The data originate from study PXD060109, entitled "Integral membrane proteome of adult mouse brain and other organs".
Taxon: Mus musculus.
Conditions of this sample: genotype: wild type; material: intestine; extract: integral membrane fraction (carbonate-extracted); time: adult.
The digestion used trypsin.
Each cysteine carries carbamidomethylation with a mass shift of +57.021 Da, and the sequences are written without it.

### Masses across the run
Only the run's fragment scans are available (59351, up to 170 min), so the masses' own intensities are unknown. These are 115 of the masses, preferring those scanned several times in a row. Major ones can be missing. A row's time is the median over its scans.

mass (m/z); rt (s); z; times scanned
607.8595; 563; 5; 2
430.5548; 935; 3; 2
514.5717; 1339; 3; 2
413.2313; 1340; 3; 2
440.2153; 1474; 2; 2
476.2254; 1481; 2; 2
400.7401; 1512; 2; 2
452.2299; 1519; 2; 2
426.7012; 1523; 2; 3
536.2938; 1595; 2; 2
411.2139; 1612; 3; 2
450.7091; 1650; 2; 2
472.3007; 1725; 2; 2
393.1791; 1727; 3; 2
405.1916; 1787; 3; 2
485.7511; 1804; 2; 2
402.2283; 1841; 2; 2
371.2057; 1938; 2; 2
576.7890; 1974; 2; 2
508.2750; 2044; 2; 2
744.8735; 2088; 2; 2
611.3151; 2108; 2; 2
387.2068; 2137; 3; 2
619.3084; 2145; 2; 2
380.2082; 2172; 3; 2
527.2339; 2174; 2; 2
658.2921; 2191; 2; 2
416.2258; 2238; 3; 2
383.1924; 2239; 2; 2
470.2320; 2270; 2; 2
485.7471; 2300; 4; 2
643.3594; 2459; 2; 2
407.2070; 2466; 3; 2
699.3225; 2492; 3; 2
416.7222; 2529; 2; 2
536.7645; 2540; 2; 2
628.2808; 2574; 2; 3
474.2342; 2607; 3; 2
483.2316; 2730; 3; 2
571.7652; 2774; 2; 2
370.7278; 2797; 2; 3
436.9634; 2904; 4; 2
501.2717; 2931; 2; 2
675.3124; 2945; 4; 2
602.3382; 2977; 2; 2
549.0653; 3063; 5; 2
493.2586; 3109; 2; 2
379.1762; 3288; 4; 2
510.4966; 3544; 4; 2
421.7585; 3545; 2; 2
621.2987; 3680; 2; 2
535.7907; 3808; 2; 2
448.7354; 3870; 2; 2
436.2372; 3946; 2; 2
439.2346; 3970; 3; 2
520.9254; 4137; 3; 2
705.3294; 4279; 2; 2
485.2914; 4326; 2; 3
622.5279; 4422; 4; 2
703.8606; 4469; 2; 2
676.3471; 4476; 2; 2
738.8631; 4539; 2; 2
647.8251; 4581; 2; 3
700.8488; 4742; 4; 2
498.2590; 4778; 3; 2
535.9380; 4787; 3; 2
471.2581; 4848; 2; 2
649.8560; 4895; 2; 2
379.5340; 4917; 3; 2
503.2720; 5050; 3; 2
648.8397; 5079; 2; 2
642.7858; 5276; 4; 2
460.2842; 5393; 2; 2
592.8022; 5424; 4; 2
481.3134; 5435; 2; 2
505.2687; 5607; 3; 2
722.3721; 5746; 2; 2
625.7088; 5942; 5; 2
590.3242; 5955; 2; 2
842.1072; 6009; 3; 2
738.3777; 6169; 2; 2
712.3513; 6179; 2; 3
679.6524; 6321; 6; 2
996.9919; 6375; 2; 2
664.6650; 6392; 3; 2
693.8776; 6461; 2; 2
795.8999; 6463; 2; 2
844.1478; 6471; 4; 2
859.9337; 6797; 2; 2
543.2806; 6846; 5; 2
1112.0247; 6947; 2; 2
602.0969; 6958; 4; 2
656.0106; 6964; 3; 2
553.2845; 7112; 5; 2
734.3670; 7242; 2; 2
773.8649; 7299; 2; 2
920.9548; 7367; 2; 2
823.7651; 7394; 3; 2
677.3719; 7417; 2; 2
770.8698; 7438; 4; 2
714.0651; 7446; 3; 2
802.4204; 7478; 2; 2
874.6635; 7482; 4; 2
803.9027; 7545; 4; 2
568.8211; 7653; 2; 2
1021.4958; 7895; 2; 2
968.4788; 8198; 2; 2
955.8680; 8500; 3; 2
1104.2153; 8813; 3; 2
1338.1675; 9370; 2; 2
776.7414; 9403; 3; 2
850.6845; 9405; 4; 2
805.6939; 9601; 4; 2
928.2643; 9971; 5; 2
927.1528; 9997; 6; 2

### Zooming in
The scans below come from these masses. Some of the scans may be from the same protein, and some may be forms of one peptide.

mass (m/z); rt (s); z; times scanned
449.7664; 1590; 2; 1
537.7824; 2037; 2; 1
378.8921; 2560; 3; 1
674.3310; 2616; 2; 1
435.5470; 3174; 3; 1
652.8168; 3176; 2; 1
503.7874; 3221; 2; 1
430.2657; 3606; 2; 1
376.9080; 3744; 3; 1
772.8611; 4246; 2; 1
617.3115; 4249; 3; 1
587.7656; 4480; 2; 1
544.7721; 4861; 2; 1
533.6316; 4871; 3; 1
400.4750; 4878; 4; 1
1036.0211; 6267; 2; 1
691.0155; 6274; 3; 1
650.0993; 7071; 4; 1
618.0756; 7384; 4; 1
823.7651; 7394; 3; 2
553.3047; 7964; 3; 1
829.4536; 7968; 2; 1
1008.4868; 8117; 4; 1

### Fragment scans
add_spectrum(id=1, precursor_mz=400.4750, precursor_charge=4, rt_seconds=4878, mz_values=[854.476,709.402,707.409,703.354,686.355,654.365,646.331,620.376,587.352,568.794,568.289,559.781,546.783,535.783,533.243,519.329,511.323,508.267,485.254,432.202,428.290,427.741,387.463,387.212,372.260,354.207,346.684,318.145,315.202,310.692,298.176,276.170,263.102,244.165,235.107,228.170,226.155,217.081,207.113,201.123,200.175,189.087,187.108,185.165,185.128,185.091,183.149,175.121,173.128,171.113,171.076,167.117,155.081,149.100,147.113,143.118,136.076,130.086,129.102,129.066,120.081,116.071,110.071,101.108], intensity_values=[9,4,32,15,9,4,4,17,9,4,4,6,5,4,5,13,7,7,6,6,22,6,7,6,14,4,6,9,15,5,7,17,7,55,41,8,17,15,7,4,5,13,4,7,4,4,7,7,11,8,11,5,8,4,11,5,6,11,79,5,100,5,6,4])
What each peak is: 147.113 y1 | 244.165 y2 | 372.260 y3 | 519.329 y4 | 620.376 y5 | 310.692 y5++ | 707.409 y6 | 354.207 y6++ | 854.476 y7 | 427.741 y7++ | 485.254 y8++ | 535.783 y9++ | 686.355 y12++ | 228.170 b2 | 315.202 b3 | 428.290 b4 | 129.102 y1-H2O | 130.086 y1-NH3 | 226.155 y2-H2O | 298.176 b3-NH3 | 149.100 b3-H2O++ | 511.323 b5-H2O | 101.108 a1 | 200.175 a2 | 171.076 internal-ST-H2O | 173.128 internal-SL-CO | 187.108 internal-VS | 189.087 internal-ST | 201.123 internal-SL | 207.113 internal-FS-CO | 217.081 internal-TD | 235.107 internal-FS | 263.102 internal-DF | 276.170 internal-FK | 120.081 immonium F
Possible peptides:
1) KVSLTTDFSTFKPK (prob. 99%)

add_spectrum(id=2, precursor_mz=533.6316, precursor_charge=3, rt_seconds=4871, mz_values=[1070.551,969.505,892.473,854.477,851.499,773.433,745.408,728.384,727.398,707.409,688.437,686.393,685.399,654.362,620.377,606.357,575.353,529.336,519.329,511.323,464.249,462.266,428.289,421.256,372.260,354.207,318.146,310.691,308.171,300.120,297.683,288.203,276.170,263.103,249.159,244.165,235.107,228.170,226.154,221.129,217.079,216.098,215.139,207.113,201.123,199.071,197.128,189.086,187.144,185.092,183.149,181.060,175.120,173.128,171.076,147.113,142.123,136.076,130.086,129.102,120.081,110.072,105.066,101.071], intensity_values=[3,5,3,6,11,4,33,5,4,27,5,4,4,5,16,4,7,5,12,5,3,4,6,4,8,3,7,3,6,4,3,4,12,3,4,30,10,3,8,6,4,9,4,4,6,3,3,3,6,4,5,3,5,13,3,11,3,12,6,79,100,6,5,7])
The same neutral mass as scan 1, at another charge and at about the same time. Shared peaks include that scan's y2, y3, y4, y5, y5++, y6, y6++ and y7.
What each peak is: 147.113 y1 | 244.165 y2 | 372.260 y3 | 519.329 y4 | 620.377 y5 | 310.691 y5++ | 707.409 y6 | 354.207 y6++ | 854.477 y7 | 969.505 y8 | 1070.551 y9 | 228.170 b2 | 428.289 b4 | 529.336 b5 | 745.408 b7 | 892.473 b8 | 129.102 y1-H2O | 130.086 y1-NH3 | 226.154 y2-H2O | 511.323 b5-H2O | 727.398 b7-H2O | 728.384 b7-NH3 | 171.076 internal-ST-H2O | 173.128 internal-SL-CO | 187.144 internal-LT-CO | 189.086 internal-ST | 197.128 internal-LT-H2O | 201.123 internal-SL | 207.113 internal-FS-CO | 215.139 internal-LT | 235.107 internal-FS | 263.103 internal-DF | 276.170 internal-FK | 464.249 internal-STFK | 120.081 immonium F
Possible peptides:
1) KVSLTTDFSTFKPK (prob. 99%)

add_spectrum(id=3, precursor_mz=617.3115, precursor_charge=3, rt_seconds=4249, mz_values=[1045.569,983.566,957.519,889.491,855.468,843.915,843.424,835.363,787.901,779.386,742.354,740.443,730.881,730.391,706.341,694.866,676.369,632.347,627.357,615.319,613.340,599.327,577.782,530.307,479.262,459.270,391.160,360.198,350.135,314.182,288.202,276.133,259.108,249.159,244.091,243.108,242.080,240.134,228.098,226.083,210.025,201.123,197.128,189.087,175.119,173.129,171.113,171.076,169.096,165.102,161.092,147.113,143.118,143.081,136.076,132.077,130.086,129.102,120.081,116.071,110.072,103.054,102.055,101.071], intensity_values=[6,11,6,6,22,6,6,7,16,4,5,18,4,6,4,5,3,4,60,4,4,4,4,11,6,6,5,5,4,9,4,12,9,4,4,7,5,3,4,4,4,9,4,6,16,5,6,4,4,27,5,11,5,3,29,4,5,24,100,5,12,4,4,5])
What each peak is: 175.119 y1 | 360.198 y3 | 459.270 y4 | 530.307 y5 | 627.357 y6 | 314.182 y6++ | 740.443 y7 | 855.468 y8 | 983.566 y9 | 613.340 y11++ | 694.866 y12++ | 730.391 y13++ | 787.901 y14++ | 276.133 b2 | 391.160 b3 | 779.386 y14-NH3++ | 843.424 y15-NH3++ | 259.108 b2-NH3 | 143.118 internal-AV-CO | 169.096 internal-PA | 171.113 internal-AV | 243.108 internal-NQ | 244.091 internal-QD | 350.135 internal-DAY | 101.071 immonium Q | 120.081 immonium F | 136.076 immonium Y
Possible peptides:
1) FQDAYNQKDLPAVNAR (prob. 99%)

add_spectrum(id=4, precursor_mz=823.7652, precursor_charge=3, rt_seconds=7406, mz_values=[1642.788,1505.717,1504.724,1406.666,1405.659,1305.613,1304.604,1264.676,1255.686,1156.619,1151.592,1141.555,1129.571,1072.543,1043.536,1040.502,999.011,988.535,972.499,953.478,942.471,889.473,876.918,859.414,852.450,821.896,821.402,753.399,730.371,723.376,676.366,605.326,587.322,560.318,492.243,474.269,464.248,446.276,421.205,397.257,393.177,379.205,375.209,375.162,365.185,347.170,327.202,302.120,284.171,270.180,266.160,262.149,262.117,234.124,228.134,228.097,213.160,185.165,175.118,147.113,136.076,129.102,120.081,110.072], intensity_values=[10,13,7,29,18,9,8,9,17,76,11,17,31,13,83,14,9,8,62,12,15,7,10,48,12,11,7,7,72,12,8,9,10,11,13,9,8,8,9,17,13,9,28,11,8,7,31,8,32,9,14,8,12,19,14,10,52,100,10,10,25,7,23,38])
What each peak is: 147.113 y1 | 284.171 y2 | 397.257 y3 | 560.318 y4 | 723.376 y5 | 953.478 y7 | 1040.502 y8 | 1141.555 y9 | 1304.604 y10 | 1405.659 y11 | 1504.724 y12 | 821.402 y13++ | 213.160 b2 | 327.202 b3 | 474.269 b4 | 129.102 y1-H2O | 266.160 y2-H2O | 876.918 y14-NH3++ | 185.165 a2 | 446.276 a4 | 379.205 internal-LQH | 110.072 immonium H | 120.081 immonium F | 136.076 immonium Y | 821.896 y13++ isotope | 1305.613 y10 isotope | 1406.666 y11 isotope
Possible peptides:
1) VLNFILQHVTYTSTEYYLHK (prob. 99%)

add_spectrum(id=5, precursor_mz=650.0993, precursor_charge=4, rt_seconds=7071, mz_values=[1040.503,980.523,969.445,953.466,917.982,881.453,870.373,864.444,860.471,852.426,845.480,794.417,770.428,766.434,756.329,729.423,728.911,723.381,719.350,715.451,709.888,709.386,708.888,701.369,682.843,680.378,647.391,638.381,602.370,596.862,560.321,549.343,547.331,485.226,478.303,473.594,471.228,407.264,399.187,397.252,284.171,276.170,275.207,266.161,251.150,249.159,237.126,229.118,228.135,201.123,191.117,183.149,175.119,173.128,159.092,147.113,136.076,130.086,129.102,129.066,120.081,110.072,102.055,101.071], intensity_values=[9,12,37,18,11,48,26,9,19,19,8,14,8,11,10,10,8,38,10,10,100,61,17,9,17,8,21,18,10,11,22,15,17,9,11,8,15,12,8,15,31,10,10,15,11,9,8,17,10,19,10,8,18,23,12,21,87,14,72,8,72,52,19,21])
Relative to scan 4, the neutral mass is about 128.09 Da heavier. Shared peaks include scan 4's y1, y2, y3, y4, y5, y7 and y8. Shifted by that mass: scan 4's b4 to 602.370 (b5 here).
What each peak is: 147.113 y1 | 284.171 y2 | 397.252 y3 | 560.321 y4 | 723.381 y5 | 852.426 y6 | 953.466 y7 | 1040.503 y8 | 602.370 b5 | 715.451 b6 | 547.331 b9++ | 596.862 b10++ | 647.391 b11++ | 728.911 b12++ | 129.102 y1-H2O | 130.086 y1-NH3 | 266.161 y2-H2O | 638.381 b11-H2O++ | 770.428 b13-H2O++ | 101.071 immonium Q | 102.055 immonium E | 110.072 immonium H | 120.081 immonium F | 136.076 immonium Y
Possible peptides:
1) KVLNFILQHVTYTSTEYYLHK (prob. 99%)
Probably co-isolated: GAM[+15.9949]LTHENVVSNMAAFLK (3+), giving 129.066 b2 | 407.264 y3 | 478.303 y4 | 549.343 y5 | 680.378 y6 | 756.329 b7 | 794.417 y7 | 870.373 b8 | 881.453 y8 | 969.445 b9 | 980.523 y9

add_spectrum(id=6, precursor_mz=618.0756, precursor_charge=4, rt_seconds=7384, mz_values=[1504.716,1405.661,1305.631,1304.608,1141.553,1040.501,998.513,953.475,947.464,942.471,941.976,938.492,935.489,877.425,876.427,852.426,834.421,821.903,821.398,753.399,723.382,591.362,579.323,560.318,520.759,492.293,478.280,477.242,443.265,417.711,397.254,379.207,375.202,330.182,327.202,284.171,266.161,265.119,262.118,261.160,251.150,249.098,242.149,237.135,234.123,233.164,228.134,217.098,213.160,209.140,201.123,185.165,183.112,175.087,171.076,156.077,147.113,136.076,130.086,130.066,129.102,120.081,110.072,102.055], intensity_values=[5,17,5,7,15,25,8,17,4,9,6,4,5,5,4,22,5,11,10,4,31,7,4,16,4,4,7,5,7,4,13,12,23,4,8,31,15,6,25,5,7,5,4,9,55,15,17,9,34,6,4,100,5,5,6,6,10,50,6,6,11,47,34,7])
Same neutral mass as scan 4, at another charge and at about the same time. The peaks in common include scan 4's y5, y7, y8, y9, y10, y11, y12 and y13++.
What each peak is: 147.113 y1 | 284.171 y2 | 397.254 y3 | 560.318 y4 | 723.382 y5 | 852.426 y6 | 953.475 y7 | 477.242 y7++ | 1040.501 y8 | 520.759 y8++ | 1141.553 y9 | 1304.608 y10 | 1405.661 y11 | 1504.716 y12 | 821.398 y13++ | 941.976 y15++ | 998.513 y16++ | 213.160 b2 | 327.202 b3 | 129.102 y1-H2O | 130.086 y1-NH3 | 266.161 y2-H2O | 834.421 y6-H2O | 417.711 y6-H2O++ | 876.427 y14-H2O++ | 185.165 a2 | 183.112 internal-VT-H2O | 201.123 internal-VT | 209.140 internal-HV-CO | 228.134 internal-LN | 233.164 internal-FI-CO | 234.123 internal-NF-CO | 237.135 internal-HV | 242.149 internal-LQ | 251.150 internal-LH | 261.160 internal-FI | 262.118 internal-NF | 265.119 internal-TY | 375.202 internal-LNF | 379.207 internal-LQH | 478.280 internal-LQHV | 492.293 internal-ILQH | 102.055 immonium E | 110.072 immonium H | 120.081 immonium F | 136.076 immonium Y | 821.903 y13++ isotope | 942.471 y15++ isotope
Possible peptides:
1) VLNFILQHVTYTSTEYYLHK (prob. 99%)

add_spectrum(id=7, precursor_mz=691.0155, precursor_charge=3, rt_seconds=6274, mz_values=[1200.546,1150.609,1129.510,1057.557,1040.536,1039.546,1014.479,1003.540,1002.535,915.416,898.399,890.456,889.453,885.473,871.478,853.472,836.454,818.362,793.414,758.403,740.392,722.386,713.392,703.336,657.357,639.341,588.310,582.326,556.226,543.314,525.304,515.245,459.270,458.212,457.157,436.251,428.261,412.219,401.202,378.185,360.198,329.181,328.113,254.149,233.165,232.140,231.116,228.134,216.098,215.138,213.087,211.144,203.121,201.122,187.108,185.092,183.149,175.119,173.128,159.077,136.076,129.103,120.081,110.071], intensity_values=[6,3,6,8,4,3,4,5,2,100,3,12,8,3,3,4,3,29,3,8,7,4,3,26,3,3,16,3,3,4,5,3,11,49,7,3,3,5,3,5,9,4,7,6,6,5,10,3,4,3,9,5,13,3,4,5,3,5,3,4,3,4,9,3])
What each peak is: 175.119 y1 | 232.140 y2 | 360.198 y3 | 459.270 y4 | 588.310 y5 | 703.336 y6 | 818.362 y7 | 915.416 y8 | 458.212 y8++ | 1014.479 y9 | 1129.510 y10 | 1200.546 y11 | 159.077 b2 | 329.181 b4 | 543.314 b6 | 657.357 b7 | 758.403 b8 | 1057.557 b11 | 254.149 b3-H2O | 412.219 b5-H2O | 525.304 b6-H2O | 639.341 b7-H2O | 740.392 b8-H2O | 853.472 b9-H2O | 1039.546 b11-H2O | 173.128 internal-SL-CO | 185.092 internal-PD-CO | 201.122 internal-SL | 213.087 internal-PD | 215.138 internal-TL | 216.098 internal-NT | 228.134 internal-LN | 328.113 internal-PDD | 401.202 internal-TLAD | 457.157 internal-PDDE | 556.226 internal-PDDEV
Possible peptides:
1) ASLGTLNTLADVPDDEVQGR (prob. 99%)

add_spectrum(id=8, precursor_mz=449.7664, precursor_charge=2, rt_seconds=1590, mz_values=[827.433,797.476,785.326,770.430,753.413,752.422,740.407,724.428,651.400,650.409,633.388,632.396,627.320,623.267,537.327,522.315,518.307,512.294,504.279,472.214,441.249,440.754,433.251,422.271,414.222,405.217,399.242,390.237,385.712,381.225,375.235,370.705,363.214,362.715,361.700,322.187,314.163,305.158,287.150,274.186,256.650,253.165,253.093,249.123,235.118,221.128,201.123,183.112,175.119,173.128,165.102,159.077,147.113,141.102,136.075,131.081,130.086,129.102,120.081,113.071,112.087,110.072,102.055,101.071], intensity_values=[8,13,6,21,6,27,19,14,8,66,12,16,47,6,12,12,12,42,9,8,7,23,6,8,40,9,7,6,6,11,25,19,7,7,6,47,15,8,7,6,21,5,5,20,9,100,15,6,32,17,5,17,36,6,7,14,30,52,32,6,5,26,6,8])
What each peak is: 147.113 y1 | 381.225 y3 | 537.327 y4 | 650.409 y5 | 797.476 y6 | 399.242 y6++ | 249.123 b2 | 518.307 b4 | 752.422 b6 | 129.102 y1-H2O | 130.086 y1-NH3 | 363.214 y3-H2O | 633.388 y5-NH3 | 221.128 a2 | 724.428 a6 | 441.249 precursor-NH3++ | 110.072 immonium H | 112.087 immonium R-NH3 | 120.081 immonium F
Possible peptides:
1) TFLRPHK (prob. 99%)
Probably co-isolated: ASLDHTVR (2+), giving 159.077 b2 | 175.119 y1 | 274.186 y2 | 375.235 y3 | 512.294 y4 | 627.320 y5 | 740.407 y6 | 827.433 y7

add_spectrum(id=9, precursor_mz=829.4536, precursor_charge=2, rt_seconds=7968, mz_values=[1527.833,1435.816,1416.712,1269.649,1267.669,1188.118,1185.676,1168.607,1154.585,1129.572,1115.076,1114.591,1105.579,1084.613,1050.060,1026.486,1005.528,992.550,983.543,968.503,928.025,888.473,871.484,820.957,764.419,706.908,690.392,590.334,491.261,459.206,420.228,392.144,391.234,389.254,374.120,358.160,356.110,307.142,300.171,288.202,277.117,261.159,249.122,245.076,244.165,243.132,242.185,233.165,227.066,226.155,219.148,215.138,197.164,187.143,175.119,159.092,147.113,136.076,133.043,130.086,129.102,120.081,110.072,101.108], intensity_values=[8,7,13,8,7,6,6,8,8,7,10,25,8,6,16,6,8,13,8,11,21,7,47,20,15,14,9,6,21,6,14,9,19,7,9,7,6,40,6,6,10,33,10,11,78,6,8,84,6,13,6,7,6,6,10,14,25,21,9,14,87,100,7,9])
What each peak is: 147.113 y1 | 244.165 y2 | 391.234 y3 | 690.392 y5 | 1005.528 y8 | 1168.607 y9 | 1269.649 y10 | 1416.712 y11 | 242.185 b2 | 389.254 b3 | 968.503 b8 | 1154.585 b9 | 1267.669 b10 | 129.102 y1-H2O | 130.086 y1-NH3 | 226.155 y2-H2O | 101.108 a1 | 120.081 immonium F | 136.076 immonium Y | 159.092 immonium W
Possible peptides:
1) KLFTYSDIWLFPK (prob. 99%)
Probably co-isolated: LFEDELTLDNLTRPQLVALCK (3+), giving 261.159 b2 | 307.142 y2 | 420.228 y3 | 491.261 y4 | 590.334 y5 | 1185.676 y10 | 1527.833 y13

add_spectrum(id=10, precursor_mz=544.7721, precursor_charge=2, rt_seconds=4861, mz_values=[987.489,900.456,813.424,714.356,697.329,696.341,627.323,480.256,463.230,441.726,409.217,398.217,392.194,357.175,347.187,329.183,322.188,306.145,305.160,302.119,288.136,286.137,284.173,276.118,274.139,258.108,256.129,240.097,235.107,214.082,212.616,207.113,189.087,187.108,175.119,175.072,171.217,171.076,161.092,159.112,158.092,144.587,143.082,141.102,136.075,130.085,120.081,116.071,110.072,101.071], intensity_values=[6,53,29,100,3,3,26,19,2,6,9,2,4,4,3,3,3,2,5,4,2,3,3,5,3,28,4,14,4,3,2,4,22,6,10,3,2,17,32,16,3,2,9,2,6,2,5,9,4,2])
What each peak is: 175.119 y1 | 322.188 y2 | 409.217 y3 | 480.256 y4 | 627.323 y5 | 714.356 y6 | 813.424 y7 | 900.456 y8 | 987.489 y9 | 189.087 b2 | 276.118 b3 | 158.092 y1-NH3 | 305.160 y2-NH3 | 392.194 y3-NH3 | 463.230 y4-NH3 | 696.341 y6-H2O | 697.329 y6-NH3 | 441.726 y8-H2O++ | 171.076 b2-H2O | 258.108 b3-H2O | 357.175 b4-H2O | 161.092 a2 | 159.112 internal-SV-CO | 175.072 internal-SS | 187.108 internal-SV | 207.113 internal-SF-CO | 235.107 internal-SF | 256.129 internal-SSV-H2O | 274.139 internal-SSV | 288.136 internal-SFA-H2O | 306.145 internal-SFA | 120.081 immonium F
Possible peptides:
1) TSSVSFASFR (prob. 99%)

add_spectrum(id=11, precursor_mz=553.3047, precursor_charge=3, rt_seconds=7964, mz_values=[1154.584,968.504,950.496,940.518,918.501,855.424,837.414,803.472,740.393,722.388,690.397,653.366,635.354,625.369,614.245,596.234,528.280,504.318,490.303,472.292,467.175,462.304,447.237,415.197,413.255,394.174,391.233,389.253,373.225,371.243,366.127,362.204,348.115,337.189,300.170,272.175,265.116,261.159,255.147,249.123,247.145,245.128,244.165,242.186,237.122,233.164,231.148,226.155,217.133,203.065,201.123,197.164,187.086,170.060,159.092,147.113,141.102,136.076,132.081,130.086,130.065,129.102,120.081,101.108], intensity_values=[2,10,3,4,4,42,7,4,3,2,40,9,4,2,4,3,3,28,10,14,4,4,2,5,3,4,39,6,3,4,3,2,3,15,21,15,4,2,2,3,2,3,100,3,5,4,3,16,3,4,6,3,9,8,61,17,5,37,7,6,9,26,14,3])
The same neutral mass as scan 9, at another charge and at about the same time. The peaks in common include scan 9's b2, b3, b8, b9, y1, y2, y3 and y5.
What each peak is: 147.113 y1 | 244.165 y2 | 391.233 y3 | 504.318 y4 | 690.397 y5 | 803.472 y6 | 918.501 y7 | 242.186 b2 | 389.253 b3 | 490.303 b4 | 653.366 b5 | 740.393 b6 | 855.424 b7 | 968.504 b8 | 1154.584 b9 | 129.102 y1-H2O | 130.086 y1-NH3 | 226.155 y2-H2O | 373.225 y3-H2O | 337.189 y5-NH3++ | 371.243 b3-H2O | 472.292 b4-H2O | 635.354 b5-H2O | 722.388 b6-H2O | 837.414 b7-H2O | 950.496 b8-H2O | 101.108 a1 | 462.304 a4 | 625.369 a5 | 940.518 a8 | 203.065 internal-SD | 217.133 internal-FP-CO | 233.164 internal-LF-CO | 237.122 internal-TY-CO | 245.128 internal-FP | 249.123 internal-FT | 261.159 internal-LF | 265.116 internal-TY | 272.175 internal-IW-CO | 300.170 internal-IW | 362.204 internal-LFT | 366.127 internal-YSD | 413.255 internal-IWL | 415.197 internal-DIW | 447.237 internal-WLF | 467.175 internal-TYSD | 528.280 internal-DIWL | 120.081 immonium F | 136.076 immonium Y | 159.092 immonium W
Possible peptides:
1) KLFTYSDIWLFPK (prob. 99%)

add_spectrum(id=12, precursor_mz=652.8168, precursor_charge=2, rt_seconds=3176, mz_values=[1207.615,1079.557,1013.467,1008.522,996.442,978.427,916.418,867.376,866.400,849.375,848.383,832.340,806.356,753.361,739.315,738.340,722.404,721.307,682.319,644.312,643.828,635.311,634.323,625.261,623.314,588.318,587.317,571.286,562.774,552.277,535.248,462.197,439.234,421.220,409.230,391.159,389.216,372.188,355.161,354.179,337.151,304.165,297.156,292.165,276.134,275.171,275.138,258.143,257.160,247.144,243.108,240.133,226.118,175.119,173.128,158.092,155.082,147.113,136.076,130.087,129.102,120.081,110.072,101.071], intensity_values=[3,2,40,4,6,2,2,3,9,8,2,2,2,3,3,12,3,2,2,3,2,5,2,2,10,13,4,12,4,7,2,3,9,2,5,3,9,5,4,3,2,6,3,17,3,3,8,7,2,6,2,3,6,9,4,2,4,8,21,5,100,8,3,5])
What each peak is: 147.113 y1 | 275.171 y2 | 389.216 y3 | 552.277 y4 | 623.314 y5 | 738.340 y6 | 866.400 y7 | 1013.467 y8 | 571.286 y9++ | 292.165 b2 | 439.234 b3 | 682.319 b5 | 753.361 b6 | 916.418 b7 | 129.102 y1-H2O | 130.087 y1-NH3 | 257.160 y2-H2O | 258.143 y2-NH3 | 372.188 y3-NH3 | 535.248 y4-NH3 | 848.383 y7-H2O | 849.375 y7-NH3 | 996.442 y8-NH3 | 562.774 y9-NH3++ | 275.138 b2-NH3 | 421.220 b3-H2O | 243.108 internal-NQ | 276.134 internal-FQ | 391.159 internal-FQD | 462.197 internal-FQDA | 101.071 immonium Q | 120.081 immonium F | 136.076 immonium Y
Possible peptides:
1) YKFQDAYNQK (prob. 99%)

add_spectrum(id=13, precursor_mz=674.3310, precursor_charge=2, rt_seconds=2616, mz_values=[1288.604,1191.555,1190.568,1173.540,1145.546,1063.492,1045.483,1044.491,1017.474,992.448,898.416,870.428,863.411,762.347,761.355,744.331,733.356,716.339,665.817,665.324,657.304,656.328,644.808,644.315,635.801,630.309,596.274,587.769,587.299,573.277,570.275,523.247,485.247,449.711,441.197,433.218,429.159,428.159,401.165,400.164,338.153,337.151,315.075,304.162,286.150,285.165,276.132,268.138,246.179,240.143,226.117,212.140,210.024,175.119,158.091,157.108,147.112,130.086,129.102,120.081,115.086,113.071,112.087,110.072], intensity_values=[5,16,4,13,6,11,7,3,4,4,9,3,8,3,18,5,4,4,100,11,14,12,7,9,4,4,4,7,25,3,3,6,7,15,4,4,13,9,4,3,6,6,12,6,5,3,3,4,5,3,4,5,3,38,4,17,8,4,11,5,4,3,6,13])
What each peak is: 175.119 y1 | 587.299 y4 | 716.339 y5 | 863.411 y6 | 992.448 y7 | 1063.492 y8 | 1191.555 y9 | 596.274 y9++ | 285.165 b2 | 485.247 b4 | 761.355 b6 | 898.416 b7 | 449.711 b7++ | 1045.483 b8 | 523.247 b8++ | 1173.540 b9 | 157.108 y1-H2O | 158.091 y1-NH3 | 286.150 y2-NH3 | 433.218 y3-NH3 | 570.275 y4-NH3 | 587.769 y9-NH3++ | 268.138 b2-NH3 | 744.331 b6-NH3 | 441.197 b7-NH3++ | 733.356 a6 | 1145.546 a9 | 665.324 precursor-H2O++ | 665.817 precursor-NH3++ | 276.132 internal-FQ | 110.072 immonium H | 112.087 immonium R-NH3 | 120.081 immonium F
Possible peptides:
1) RQAEFEHFQR (prob. 99%)

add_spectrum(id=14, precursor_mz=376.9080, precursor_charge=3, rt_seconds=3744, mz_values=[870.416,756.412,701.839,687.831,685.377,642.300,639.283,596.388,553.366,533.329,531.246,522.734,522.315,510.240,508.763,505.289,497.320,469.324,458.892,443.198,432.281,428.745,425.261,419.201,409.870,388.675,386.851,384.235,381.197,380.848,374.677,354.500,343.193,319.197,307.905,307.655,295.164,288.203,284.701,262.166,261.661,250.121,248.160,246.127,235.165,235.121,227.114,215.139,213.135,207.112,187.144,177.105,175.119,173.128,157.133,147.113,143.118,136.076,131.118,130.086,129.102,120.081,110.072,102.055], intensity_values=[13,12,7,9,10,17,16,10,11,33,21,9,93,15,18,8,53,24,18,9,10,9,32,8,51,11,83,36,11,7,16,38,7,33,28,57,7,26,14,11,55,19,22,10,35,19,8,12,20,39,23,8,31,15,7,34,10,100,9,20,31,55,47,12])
What each peak is: 147.113 y1 | 248.160 y2 | 319.197 y3 | 432.281 y4 | 533.329 y5 | 384.235 b3 | 497.320 b4 | 596.388 b5 | 129.102 y1-H2O | 130.086 y1-NH3 | 469.324 a4
Possible peptides:
1) IRNLVTIATK (prob. 99%)
Probably co-isolated: SRHEEHERPPFVAYPHLR (6+), giving 175.119 y1 | 288.203 y2 | 381.197 b3 | 425.261 y3 | 510.240 b4 | 522.315 y4 | 639.283 b5 | 685.377 y5 | 756.412 y6

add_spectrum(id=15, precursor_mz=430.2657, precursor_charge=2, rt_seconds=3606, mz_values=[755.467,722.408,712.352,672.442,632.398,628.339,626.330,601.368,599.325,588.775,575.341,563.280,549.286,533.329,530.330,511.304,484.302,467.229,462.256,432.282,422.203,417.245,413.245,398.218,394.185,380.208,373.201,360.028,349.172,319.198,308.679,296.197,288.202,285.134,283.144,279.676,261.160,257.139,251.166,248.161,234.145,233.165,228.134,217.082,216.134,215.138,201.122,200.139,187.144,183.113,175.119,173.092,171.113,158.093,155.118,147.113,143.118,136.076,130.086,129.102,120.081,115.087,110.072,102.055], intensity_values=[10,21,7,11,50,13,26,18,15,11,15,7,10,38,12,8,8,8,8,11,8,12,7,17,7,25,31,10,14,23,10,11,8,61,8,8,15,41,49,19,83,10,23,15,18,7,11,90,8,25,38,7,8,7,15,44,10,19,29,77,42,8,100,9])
Compared with scan 14, this peptide measures about 269.19 Da lighter. The peaks in common include that scan's y1, y2, y3, y4 and y5. Shifted by that mass: scan 14's b4 to 228.134 (b2 here).
What each peak is: 147.113 y1 | 248.161 y2 | 319.198 y3 | 432.282 y4 | 533.329 y5 | 632.398 y6 | 228.134 b2 | 129.102 y1-H2O | 130.086 y1-NH3 | 200.139 a2
Possible peptides:
1) NLVTIATK (prob. 99%)
Probably co-isolated: HFLLDSK (2+), giving 234.145 y2 | 285.134 b2 | 349.172 y3 | 398.218 b3 | 462.256 y4 | 511.304 b4 | 575.341 y5 | 626.330 b5 | 722.408 y6

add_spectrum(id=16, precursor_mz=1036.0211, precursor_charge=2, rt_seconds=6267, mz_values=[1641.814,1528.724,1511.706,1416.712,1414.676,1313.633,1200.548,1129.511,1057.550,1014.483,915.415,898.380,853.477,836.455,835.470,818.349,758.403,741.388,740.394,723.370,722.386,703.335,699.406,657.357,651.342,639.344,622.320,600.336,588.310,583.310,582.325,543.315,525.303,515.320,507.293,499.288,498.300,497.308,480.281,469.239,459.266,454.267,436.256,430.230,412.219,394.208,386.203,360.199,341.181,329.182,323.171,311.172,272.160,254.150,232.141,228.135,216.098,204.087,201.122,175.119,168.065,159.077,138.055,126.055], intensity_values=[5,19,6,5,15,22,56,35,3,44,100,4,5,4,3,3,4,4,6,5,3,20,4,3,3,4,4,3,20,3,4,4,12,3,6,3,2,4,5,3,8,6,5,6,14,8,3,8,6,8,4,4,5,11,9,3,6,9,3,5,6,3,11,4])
The same neutral mass as scan 7, at another charge and at about the same time. Shared peaks include that scan's y3, y4, y5, y6, y8, y9, y10 and y11.
What each peak is: 175.119 y1 | 232.141 y2 | 360.199 y3 | 459.266 y4 | 588.310 y5 | 703.335 y6 | 915.415 y8 | 1014.483 y9 | 1129.511 y10 | 1200.548 y11 | 1313.633 y12 | 1414.676 y13 | 1528.724 y14 | 1641.814 y15 | 159.077 b2 | 272.160 b3 | 329.182 b4 | 430.230 b5 | 543.315 b6 | 657.357 b7 | 758.403 b8 | 1057.550 b11 | 1511.706 y14-NH3 | 254.150 b3-H2O | 311.172 b4-H2O | 412.219 b5-H2O | 525.303 b6-H2O | 639.344 b7-H2O | 740.394 b8-H2O | 853.477 b9-H2O | 515.320 a6 | 201.122 internal-SL | 216.098 internal-NT | 228.135 internal-LN | 386.203 internal-GTLN
Possible peptides:
1) ASLGTLNTLADVPDDEVQGR (prob. 99%)

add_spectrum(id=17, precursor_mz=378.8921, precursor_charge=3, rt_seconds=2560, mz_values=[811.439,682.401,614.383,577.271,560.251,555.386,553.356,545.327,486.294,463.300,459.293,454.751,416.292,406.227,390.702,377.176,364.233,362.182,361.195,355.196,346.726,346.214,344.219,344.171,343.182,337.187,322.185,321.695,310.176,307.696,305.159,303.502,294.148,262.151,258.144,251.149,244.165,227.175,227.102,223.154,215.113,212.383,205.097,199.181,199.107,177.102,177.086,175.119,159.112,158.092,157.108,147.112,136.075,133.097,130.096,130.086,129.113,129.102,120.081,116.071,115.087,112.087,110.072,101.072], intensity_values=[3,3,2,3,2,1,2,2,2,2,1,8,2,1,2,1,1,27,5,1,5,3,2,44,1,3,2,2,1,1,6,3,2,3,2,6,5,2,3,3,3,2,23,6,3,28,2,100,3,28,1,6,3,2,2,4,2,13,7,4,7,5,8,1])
What each peak is: 147.112 y1 | 416.292 y3 | 553.356 y4 | 682.401 y5 | 811.439 y6 | 406.227 y6++ | 454.751 y7++ | 303.502 y7+++ | 227.175 b2 | 129.102 y1-H2O | 130.086 y1-NH3 | 199.181 a2 | 110.072 immonium H | 112.087 immonium R-NH3 | 129.113 immonium R
Possible peptides:
1) LLPEEHLRK (prob. 90%)

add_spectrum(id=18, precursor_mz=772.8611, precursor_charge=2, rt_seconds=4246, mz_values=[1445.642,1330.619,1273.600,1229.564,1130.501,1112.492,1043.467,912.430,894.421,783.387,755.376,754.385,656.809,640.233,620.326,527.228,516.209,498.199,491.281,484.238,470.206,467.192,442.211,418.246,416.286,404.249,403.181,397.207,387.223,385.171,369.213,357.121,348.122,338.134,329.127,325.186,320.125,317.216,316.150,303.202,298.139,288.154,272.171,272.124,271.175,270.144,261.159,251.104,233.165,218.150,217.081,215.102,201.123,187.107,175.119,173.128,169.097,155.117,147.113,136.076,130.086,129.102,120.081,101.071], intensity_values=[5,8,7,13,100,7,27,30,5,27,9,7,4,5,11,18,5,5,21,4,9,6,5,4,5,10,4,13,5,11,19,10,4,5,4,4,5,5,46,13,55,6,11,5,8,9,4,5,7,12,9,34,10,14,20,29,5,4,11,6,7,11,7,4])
What each peak is: 147.113 y1 | 218.150 y2 | 317.216 y3 | 404.249 y4 | 491.281 y5 | 620.326 y6 | 783.387 y7 | 912.430 y8 | 1043.467 y9 | 1130.501 y10 | 1229.564 y11 | 1330.619 y12 | 1445.642 y13 | 215.102 b2 | 316.150 b3 | 129.102 y1-H2O | 130.086 y1-NH3 | 201.123 y2-NH3 | 387.223 y4-NH3 | 894.421 y8-H2O | 1112.492 y10-H2O | 656.809 y12-H2O++ | 298.139 b3-H2O | 397.207 b4-H2O | 484.238 b5-H2O | 187.107 a2 | 288.154 a3 | 217.081 internal-DT | 348.122 internal-SME | 403.181 internal-DTVS | 136.076 immonium Y
Possible peptides:
1) VDTVSMEYESSVAK (prob. 99%)

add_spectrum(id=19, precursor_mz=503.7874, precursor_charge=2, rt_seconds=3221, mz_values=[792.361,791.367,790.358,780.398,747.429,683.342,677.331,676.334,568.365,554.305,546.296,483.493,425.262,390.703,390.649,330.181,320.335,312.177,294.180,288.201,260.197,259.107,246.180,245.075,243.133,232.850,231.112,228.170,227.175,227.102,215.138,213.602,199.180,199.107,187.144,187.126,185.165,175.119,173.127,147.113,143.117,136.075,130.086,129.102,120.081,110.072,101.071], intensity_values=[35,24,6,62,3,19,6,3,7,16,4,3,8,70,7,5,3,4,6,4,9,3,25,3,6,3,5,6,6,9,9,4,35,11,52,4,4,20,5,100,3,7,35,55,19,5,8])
Relative to scan 17, the neutral mass is about 128.09 Da lighter. Shared peaks include that scan's b2. Moved by the same mass, divided by the ion's charge: that scan's y3 to 288.201 (y2 here), y4 to 425.262 (y3 here), y5 to 554.305 (y4 here), y6 to 683.342 (y5 here), y7++ to 390.703 (y6++ here).
What each peak is: 175.119 y1 | 288.201 y2 | 425.262 y3 | 554.305 y4 | 683.342 y5 | 780.398 y6 | 390.703 y6++ | 227.175 b2 | 199.180 a2 | 110.072 immonium H
Possible peptides:
1) LLPEEHLR (prob. 99%)

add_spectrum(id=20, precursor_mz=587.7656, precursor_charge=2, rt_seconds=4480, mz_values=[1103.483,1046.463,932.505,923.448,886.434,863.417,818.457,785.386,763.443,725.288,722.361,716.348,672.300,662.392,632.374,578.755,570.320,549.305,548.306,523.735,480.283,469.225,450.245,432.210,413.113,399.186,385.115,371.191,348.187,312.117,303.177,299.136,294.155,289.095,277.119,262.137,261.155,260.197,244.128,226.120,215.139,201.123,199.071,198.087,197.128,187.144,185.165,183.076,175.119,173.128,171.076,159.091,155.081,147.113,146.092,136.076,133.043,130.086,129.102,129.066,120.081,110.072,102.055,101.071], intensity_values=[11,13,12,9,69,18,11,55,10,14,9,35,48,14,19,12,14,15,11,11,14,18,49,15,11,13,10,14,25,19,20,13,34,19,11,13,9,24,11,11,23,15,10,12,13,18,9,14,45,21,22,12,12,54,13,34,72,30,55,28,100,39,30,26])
Compared with scan 13, the neutral mass is about 173.13 Da lighter. Recurring here: scan 13's y1, y5 and y6. Moved by the same mass: that scan's b4 to 312.117 (b3 here), b7 to 725.288 (b6 here).
What each peak is: 175.119 y1 | 303.177 y2 | 450.245 y3 | 294.155 y4++ | 716.348 y5 | 863.417 y6 | 432.210 y6++ | 183.076 b2 | 312.117 b3 | 725.288 b6 | 1046.463 y8-NH3 | 523.735 y8-NH3++ | 155.081 a2 | 101.071 immonium Q | 102.055 immonium E | 110.072 immonium H | 120.081 immonium F
Possible peptides:
1) [-17.0265]-QAEFEHFQR (prob. 99%)

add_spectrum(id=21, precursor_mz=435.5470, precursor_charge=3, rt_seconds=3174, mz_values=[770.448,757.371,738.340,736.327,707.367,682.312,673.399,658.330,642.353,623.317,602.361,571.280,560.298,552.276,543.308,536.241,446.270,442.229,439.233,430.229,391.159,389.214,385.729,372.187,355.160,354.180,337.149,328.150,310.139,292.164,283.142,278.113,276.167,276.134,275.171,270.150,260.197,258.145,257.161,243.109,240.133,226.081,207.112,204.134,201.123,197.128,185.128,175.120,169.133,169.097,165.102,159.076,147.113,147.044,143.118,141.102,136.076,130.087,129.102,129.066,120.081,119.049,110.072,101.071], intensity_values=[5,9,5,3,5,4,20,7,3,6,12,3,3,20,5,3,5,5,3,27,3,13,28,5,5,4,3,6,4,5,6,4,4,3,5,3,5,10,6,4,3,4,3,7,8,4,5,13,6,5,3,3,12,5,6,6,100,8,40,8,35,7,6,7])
The same neutral mass as scan 12, at another charge and at about the same time. Recurring here: that scan's b5, y1, y2, y3, y4, y5, y6 and y9++.
What each peak is: 147.113 y1 | 275.171 y2 | 389.214 y3 | 552.276 y4 | 623.317 y5 | 738.340 y6 | 571.280 y9++ | 292.164 b2 | 439.233 b3 | 682.312 b5 | 129.102 y1-H2O | 130.087 y1-NH3 | 257.161 y2-H2O | 258.145 y2-NH3 | 372.187 y3-NH3 | 736.327 b6-NH3 | 243.109 internal-NQ | 276.134 internal-FQ | 278.113 internal-YN | 391.159 internal-FQD | 101.071 immonium Q | 120.081 immonium F | 136.076 immonium Y
Possible peptides:
1) YKFQDAYNQK (prob. 99%)

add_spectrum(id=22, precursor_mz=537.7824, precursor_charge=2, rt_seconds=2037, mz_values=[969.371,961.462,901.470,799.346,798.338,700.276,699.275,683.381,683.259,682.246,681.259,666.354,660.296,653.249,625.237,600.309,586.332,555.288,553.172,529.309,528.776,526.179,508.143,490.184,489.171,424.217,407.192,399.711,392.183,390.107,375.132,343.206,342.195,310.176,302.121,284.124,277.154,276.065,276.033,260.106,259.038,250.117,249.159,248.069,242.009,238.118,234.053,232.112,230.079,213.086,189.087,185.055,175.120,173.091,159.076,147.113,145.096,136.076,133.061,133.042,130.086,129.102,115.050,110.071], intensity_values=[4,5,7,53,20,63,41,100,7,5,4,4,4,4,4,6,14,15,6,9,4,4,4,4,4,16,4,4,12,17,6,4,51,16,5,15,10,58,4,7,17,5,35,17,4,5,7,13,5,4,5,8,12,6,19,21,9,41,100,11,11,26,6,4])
What each peak is: 147.113 y1 | 529.309 y4 | 586.332 y5 | 683.381 y6 | 342.195 y6++ | 399.711 y7++ | 961.462 y8 | 277.154 b2 | 392.183 b3 | 129.102 y1-H2O | 130.086 y1-NH3 | 666.354 y6-NH3 | 249.159 a2 | 528.776 precursor-H2O++ | 284.124 internal-GPE | 136.076 immonium Y
Possible peptides:
1) LYDPGPERK (prob. 99%)

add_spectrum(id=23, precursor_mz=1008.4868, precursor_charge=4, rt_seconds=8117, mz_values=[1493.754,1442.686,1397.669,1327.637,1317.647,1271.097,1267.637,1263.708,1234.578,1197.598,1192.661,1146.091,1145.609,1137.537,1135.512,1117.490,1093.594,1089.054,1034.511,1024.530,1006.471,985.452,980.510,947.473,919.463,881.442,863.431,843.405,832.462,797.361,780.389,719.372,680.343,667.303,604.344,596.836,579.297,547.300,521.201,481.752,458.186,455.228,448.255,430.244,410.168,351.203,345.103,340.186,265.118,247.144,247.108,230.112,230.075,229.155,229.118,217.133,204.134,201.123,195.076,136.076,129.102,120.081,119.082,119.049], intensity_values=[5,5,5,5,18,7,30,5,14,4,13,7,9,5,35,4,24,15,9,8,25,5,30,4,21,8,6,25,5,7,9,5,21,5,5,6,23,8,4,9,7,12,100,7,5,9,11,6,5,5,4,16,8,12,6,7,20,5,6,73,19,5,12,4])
What each peak is: 204.134 y2 | 351.203 y3 | 448.255 y4 | 579.297 y5 | 680.343 y6 | 843.405 y7 | 1006.471 y8 | 1135.512 y9 | 1234.578 y10 | 455.228 b3 | 667.303 b5 | 780.389 b6 | 881.442 b7 | 980.510 b8 | 1093.594 b9 | 547.300 b9++ | 1192.661 b10 | 596.836 b10++ | 1263.708 b11 | 1493.754 b13 | 919.463 b16++ | 1024.530 b18++ | 1089.054 b19++ | 1317.647 b23++ | 129.102 y1-H2O | 430.244 y4-H2O | 1117.490 y9-H2O | 863.431 b7-H2O | 481.752 b8-H2O++ | 201.123 internal-TV | 229.118 internal-DI | 230.075 internal-ND | 247.108 internal-YT-H2O | 265.118 internal-YT | 340.186 internal-EPL | 345.103 internal-NDD | 458.186 internal-INDD | 120.081 immonium F | 136.076 immonium Y
Possible peptides:
1) KYYPDITVIVADDSKEPLEINDDYVEYYTMPFGK (prob. 99%)

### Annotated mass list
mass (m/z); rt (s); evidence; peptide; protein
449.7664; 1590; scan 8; TFLRPHK; B4galnt2
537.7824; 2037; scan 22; LYDPGPERK; B4galnt2
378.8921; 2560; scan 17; LLPEEHLRK; B4galnt2
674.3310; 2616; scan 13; RQAEFEHFQR; B4galnt2
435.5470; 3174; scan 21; YKFQDAYNQK; B4galnt2
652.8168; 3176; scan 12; YKFQDAYNQK; B4galnt2
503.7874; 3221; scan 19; LLPEEHLR; B4galnt2
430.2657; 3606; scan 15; NLVTIATK; B4galnt2
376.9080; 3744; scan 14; IRNLVTIATK; B4galnt2
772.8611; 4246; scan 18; VDTVSMEYESSVAK; B4galnt2
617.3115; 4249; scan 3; FQDAYNQKDLPAVNAR; B4galnt2
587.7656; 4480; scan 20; [-17.0265]-QAEFEHFQR; B4galnt2
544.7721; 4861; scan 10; TSSVSFASFR; B4galnt2
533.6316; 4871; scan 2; KVSLTTDFSTFKPK; B4galnt2
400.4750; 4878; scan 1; KVSLTTDFSTFKPK; B4galnt2
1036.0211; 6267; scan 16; ASLGTLNTLADVPDDEVQGR; B4galnt2
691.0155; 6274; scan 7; ASLGTLNTLADVPDDEVQGR; B4galnt2
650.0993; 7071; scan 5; KVLNFILQHVTYTSTEYYLHK; B4galnt2
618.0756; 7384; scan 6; VLNFILQHVTYTSTEYYLHK; B4galnt2
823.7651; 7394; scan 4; VLNFILQHVTYTSTEYYLHK; B4galnt2
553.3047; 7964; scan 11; KLFTYSDIWLFPK; B4galnt2
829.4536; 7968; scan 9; KLFTYSDIWLFPK; B4galnt2
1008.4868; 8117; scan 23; KYYPDITVIVADDSKEPLEINDDYVEYYTMPFGK; B4galnt2

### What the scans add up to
- Scans 1, 2, 3, 4, 5, 6, 7, 8, 9, 10, 11, 12, 13, 14, 15, 16, 17, 18, 19, 20, 21, 22 and 23: 18 peptides of Beta-1,4 N-acetylgalactosaminyltransferase 2 (B4galnt2, Q09199). These scans cover residues 2-11, 34-47, 60-80, 94-121, 175-194, 207-241, 254-279 and 289-322 of its 510 residues.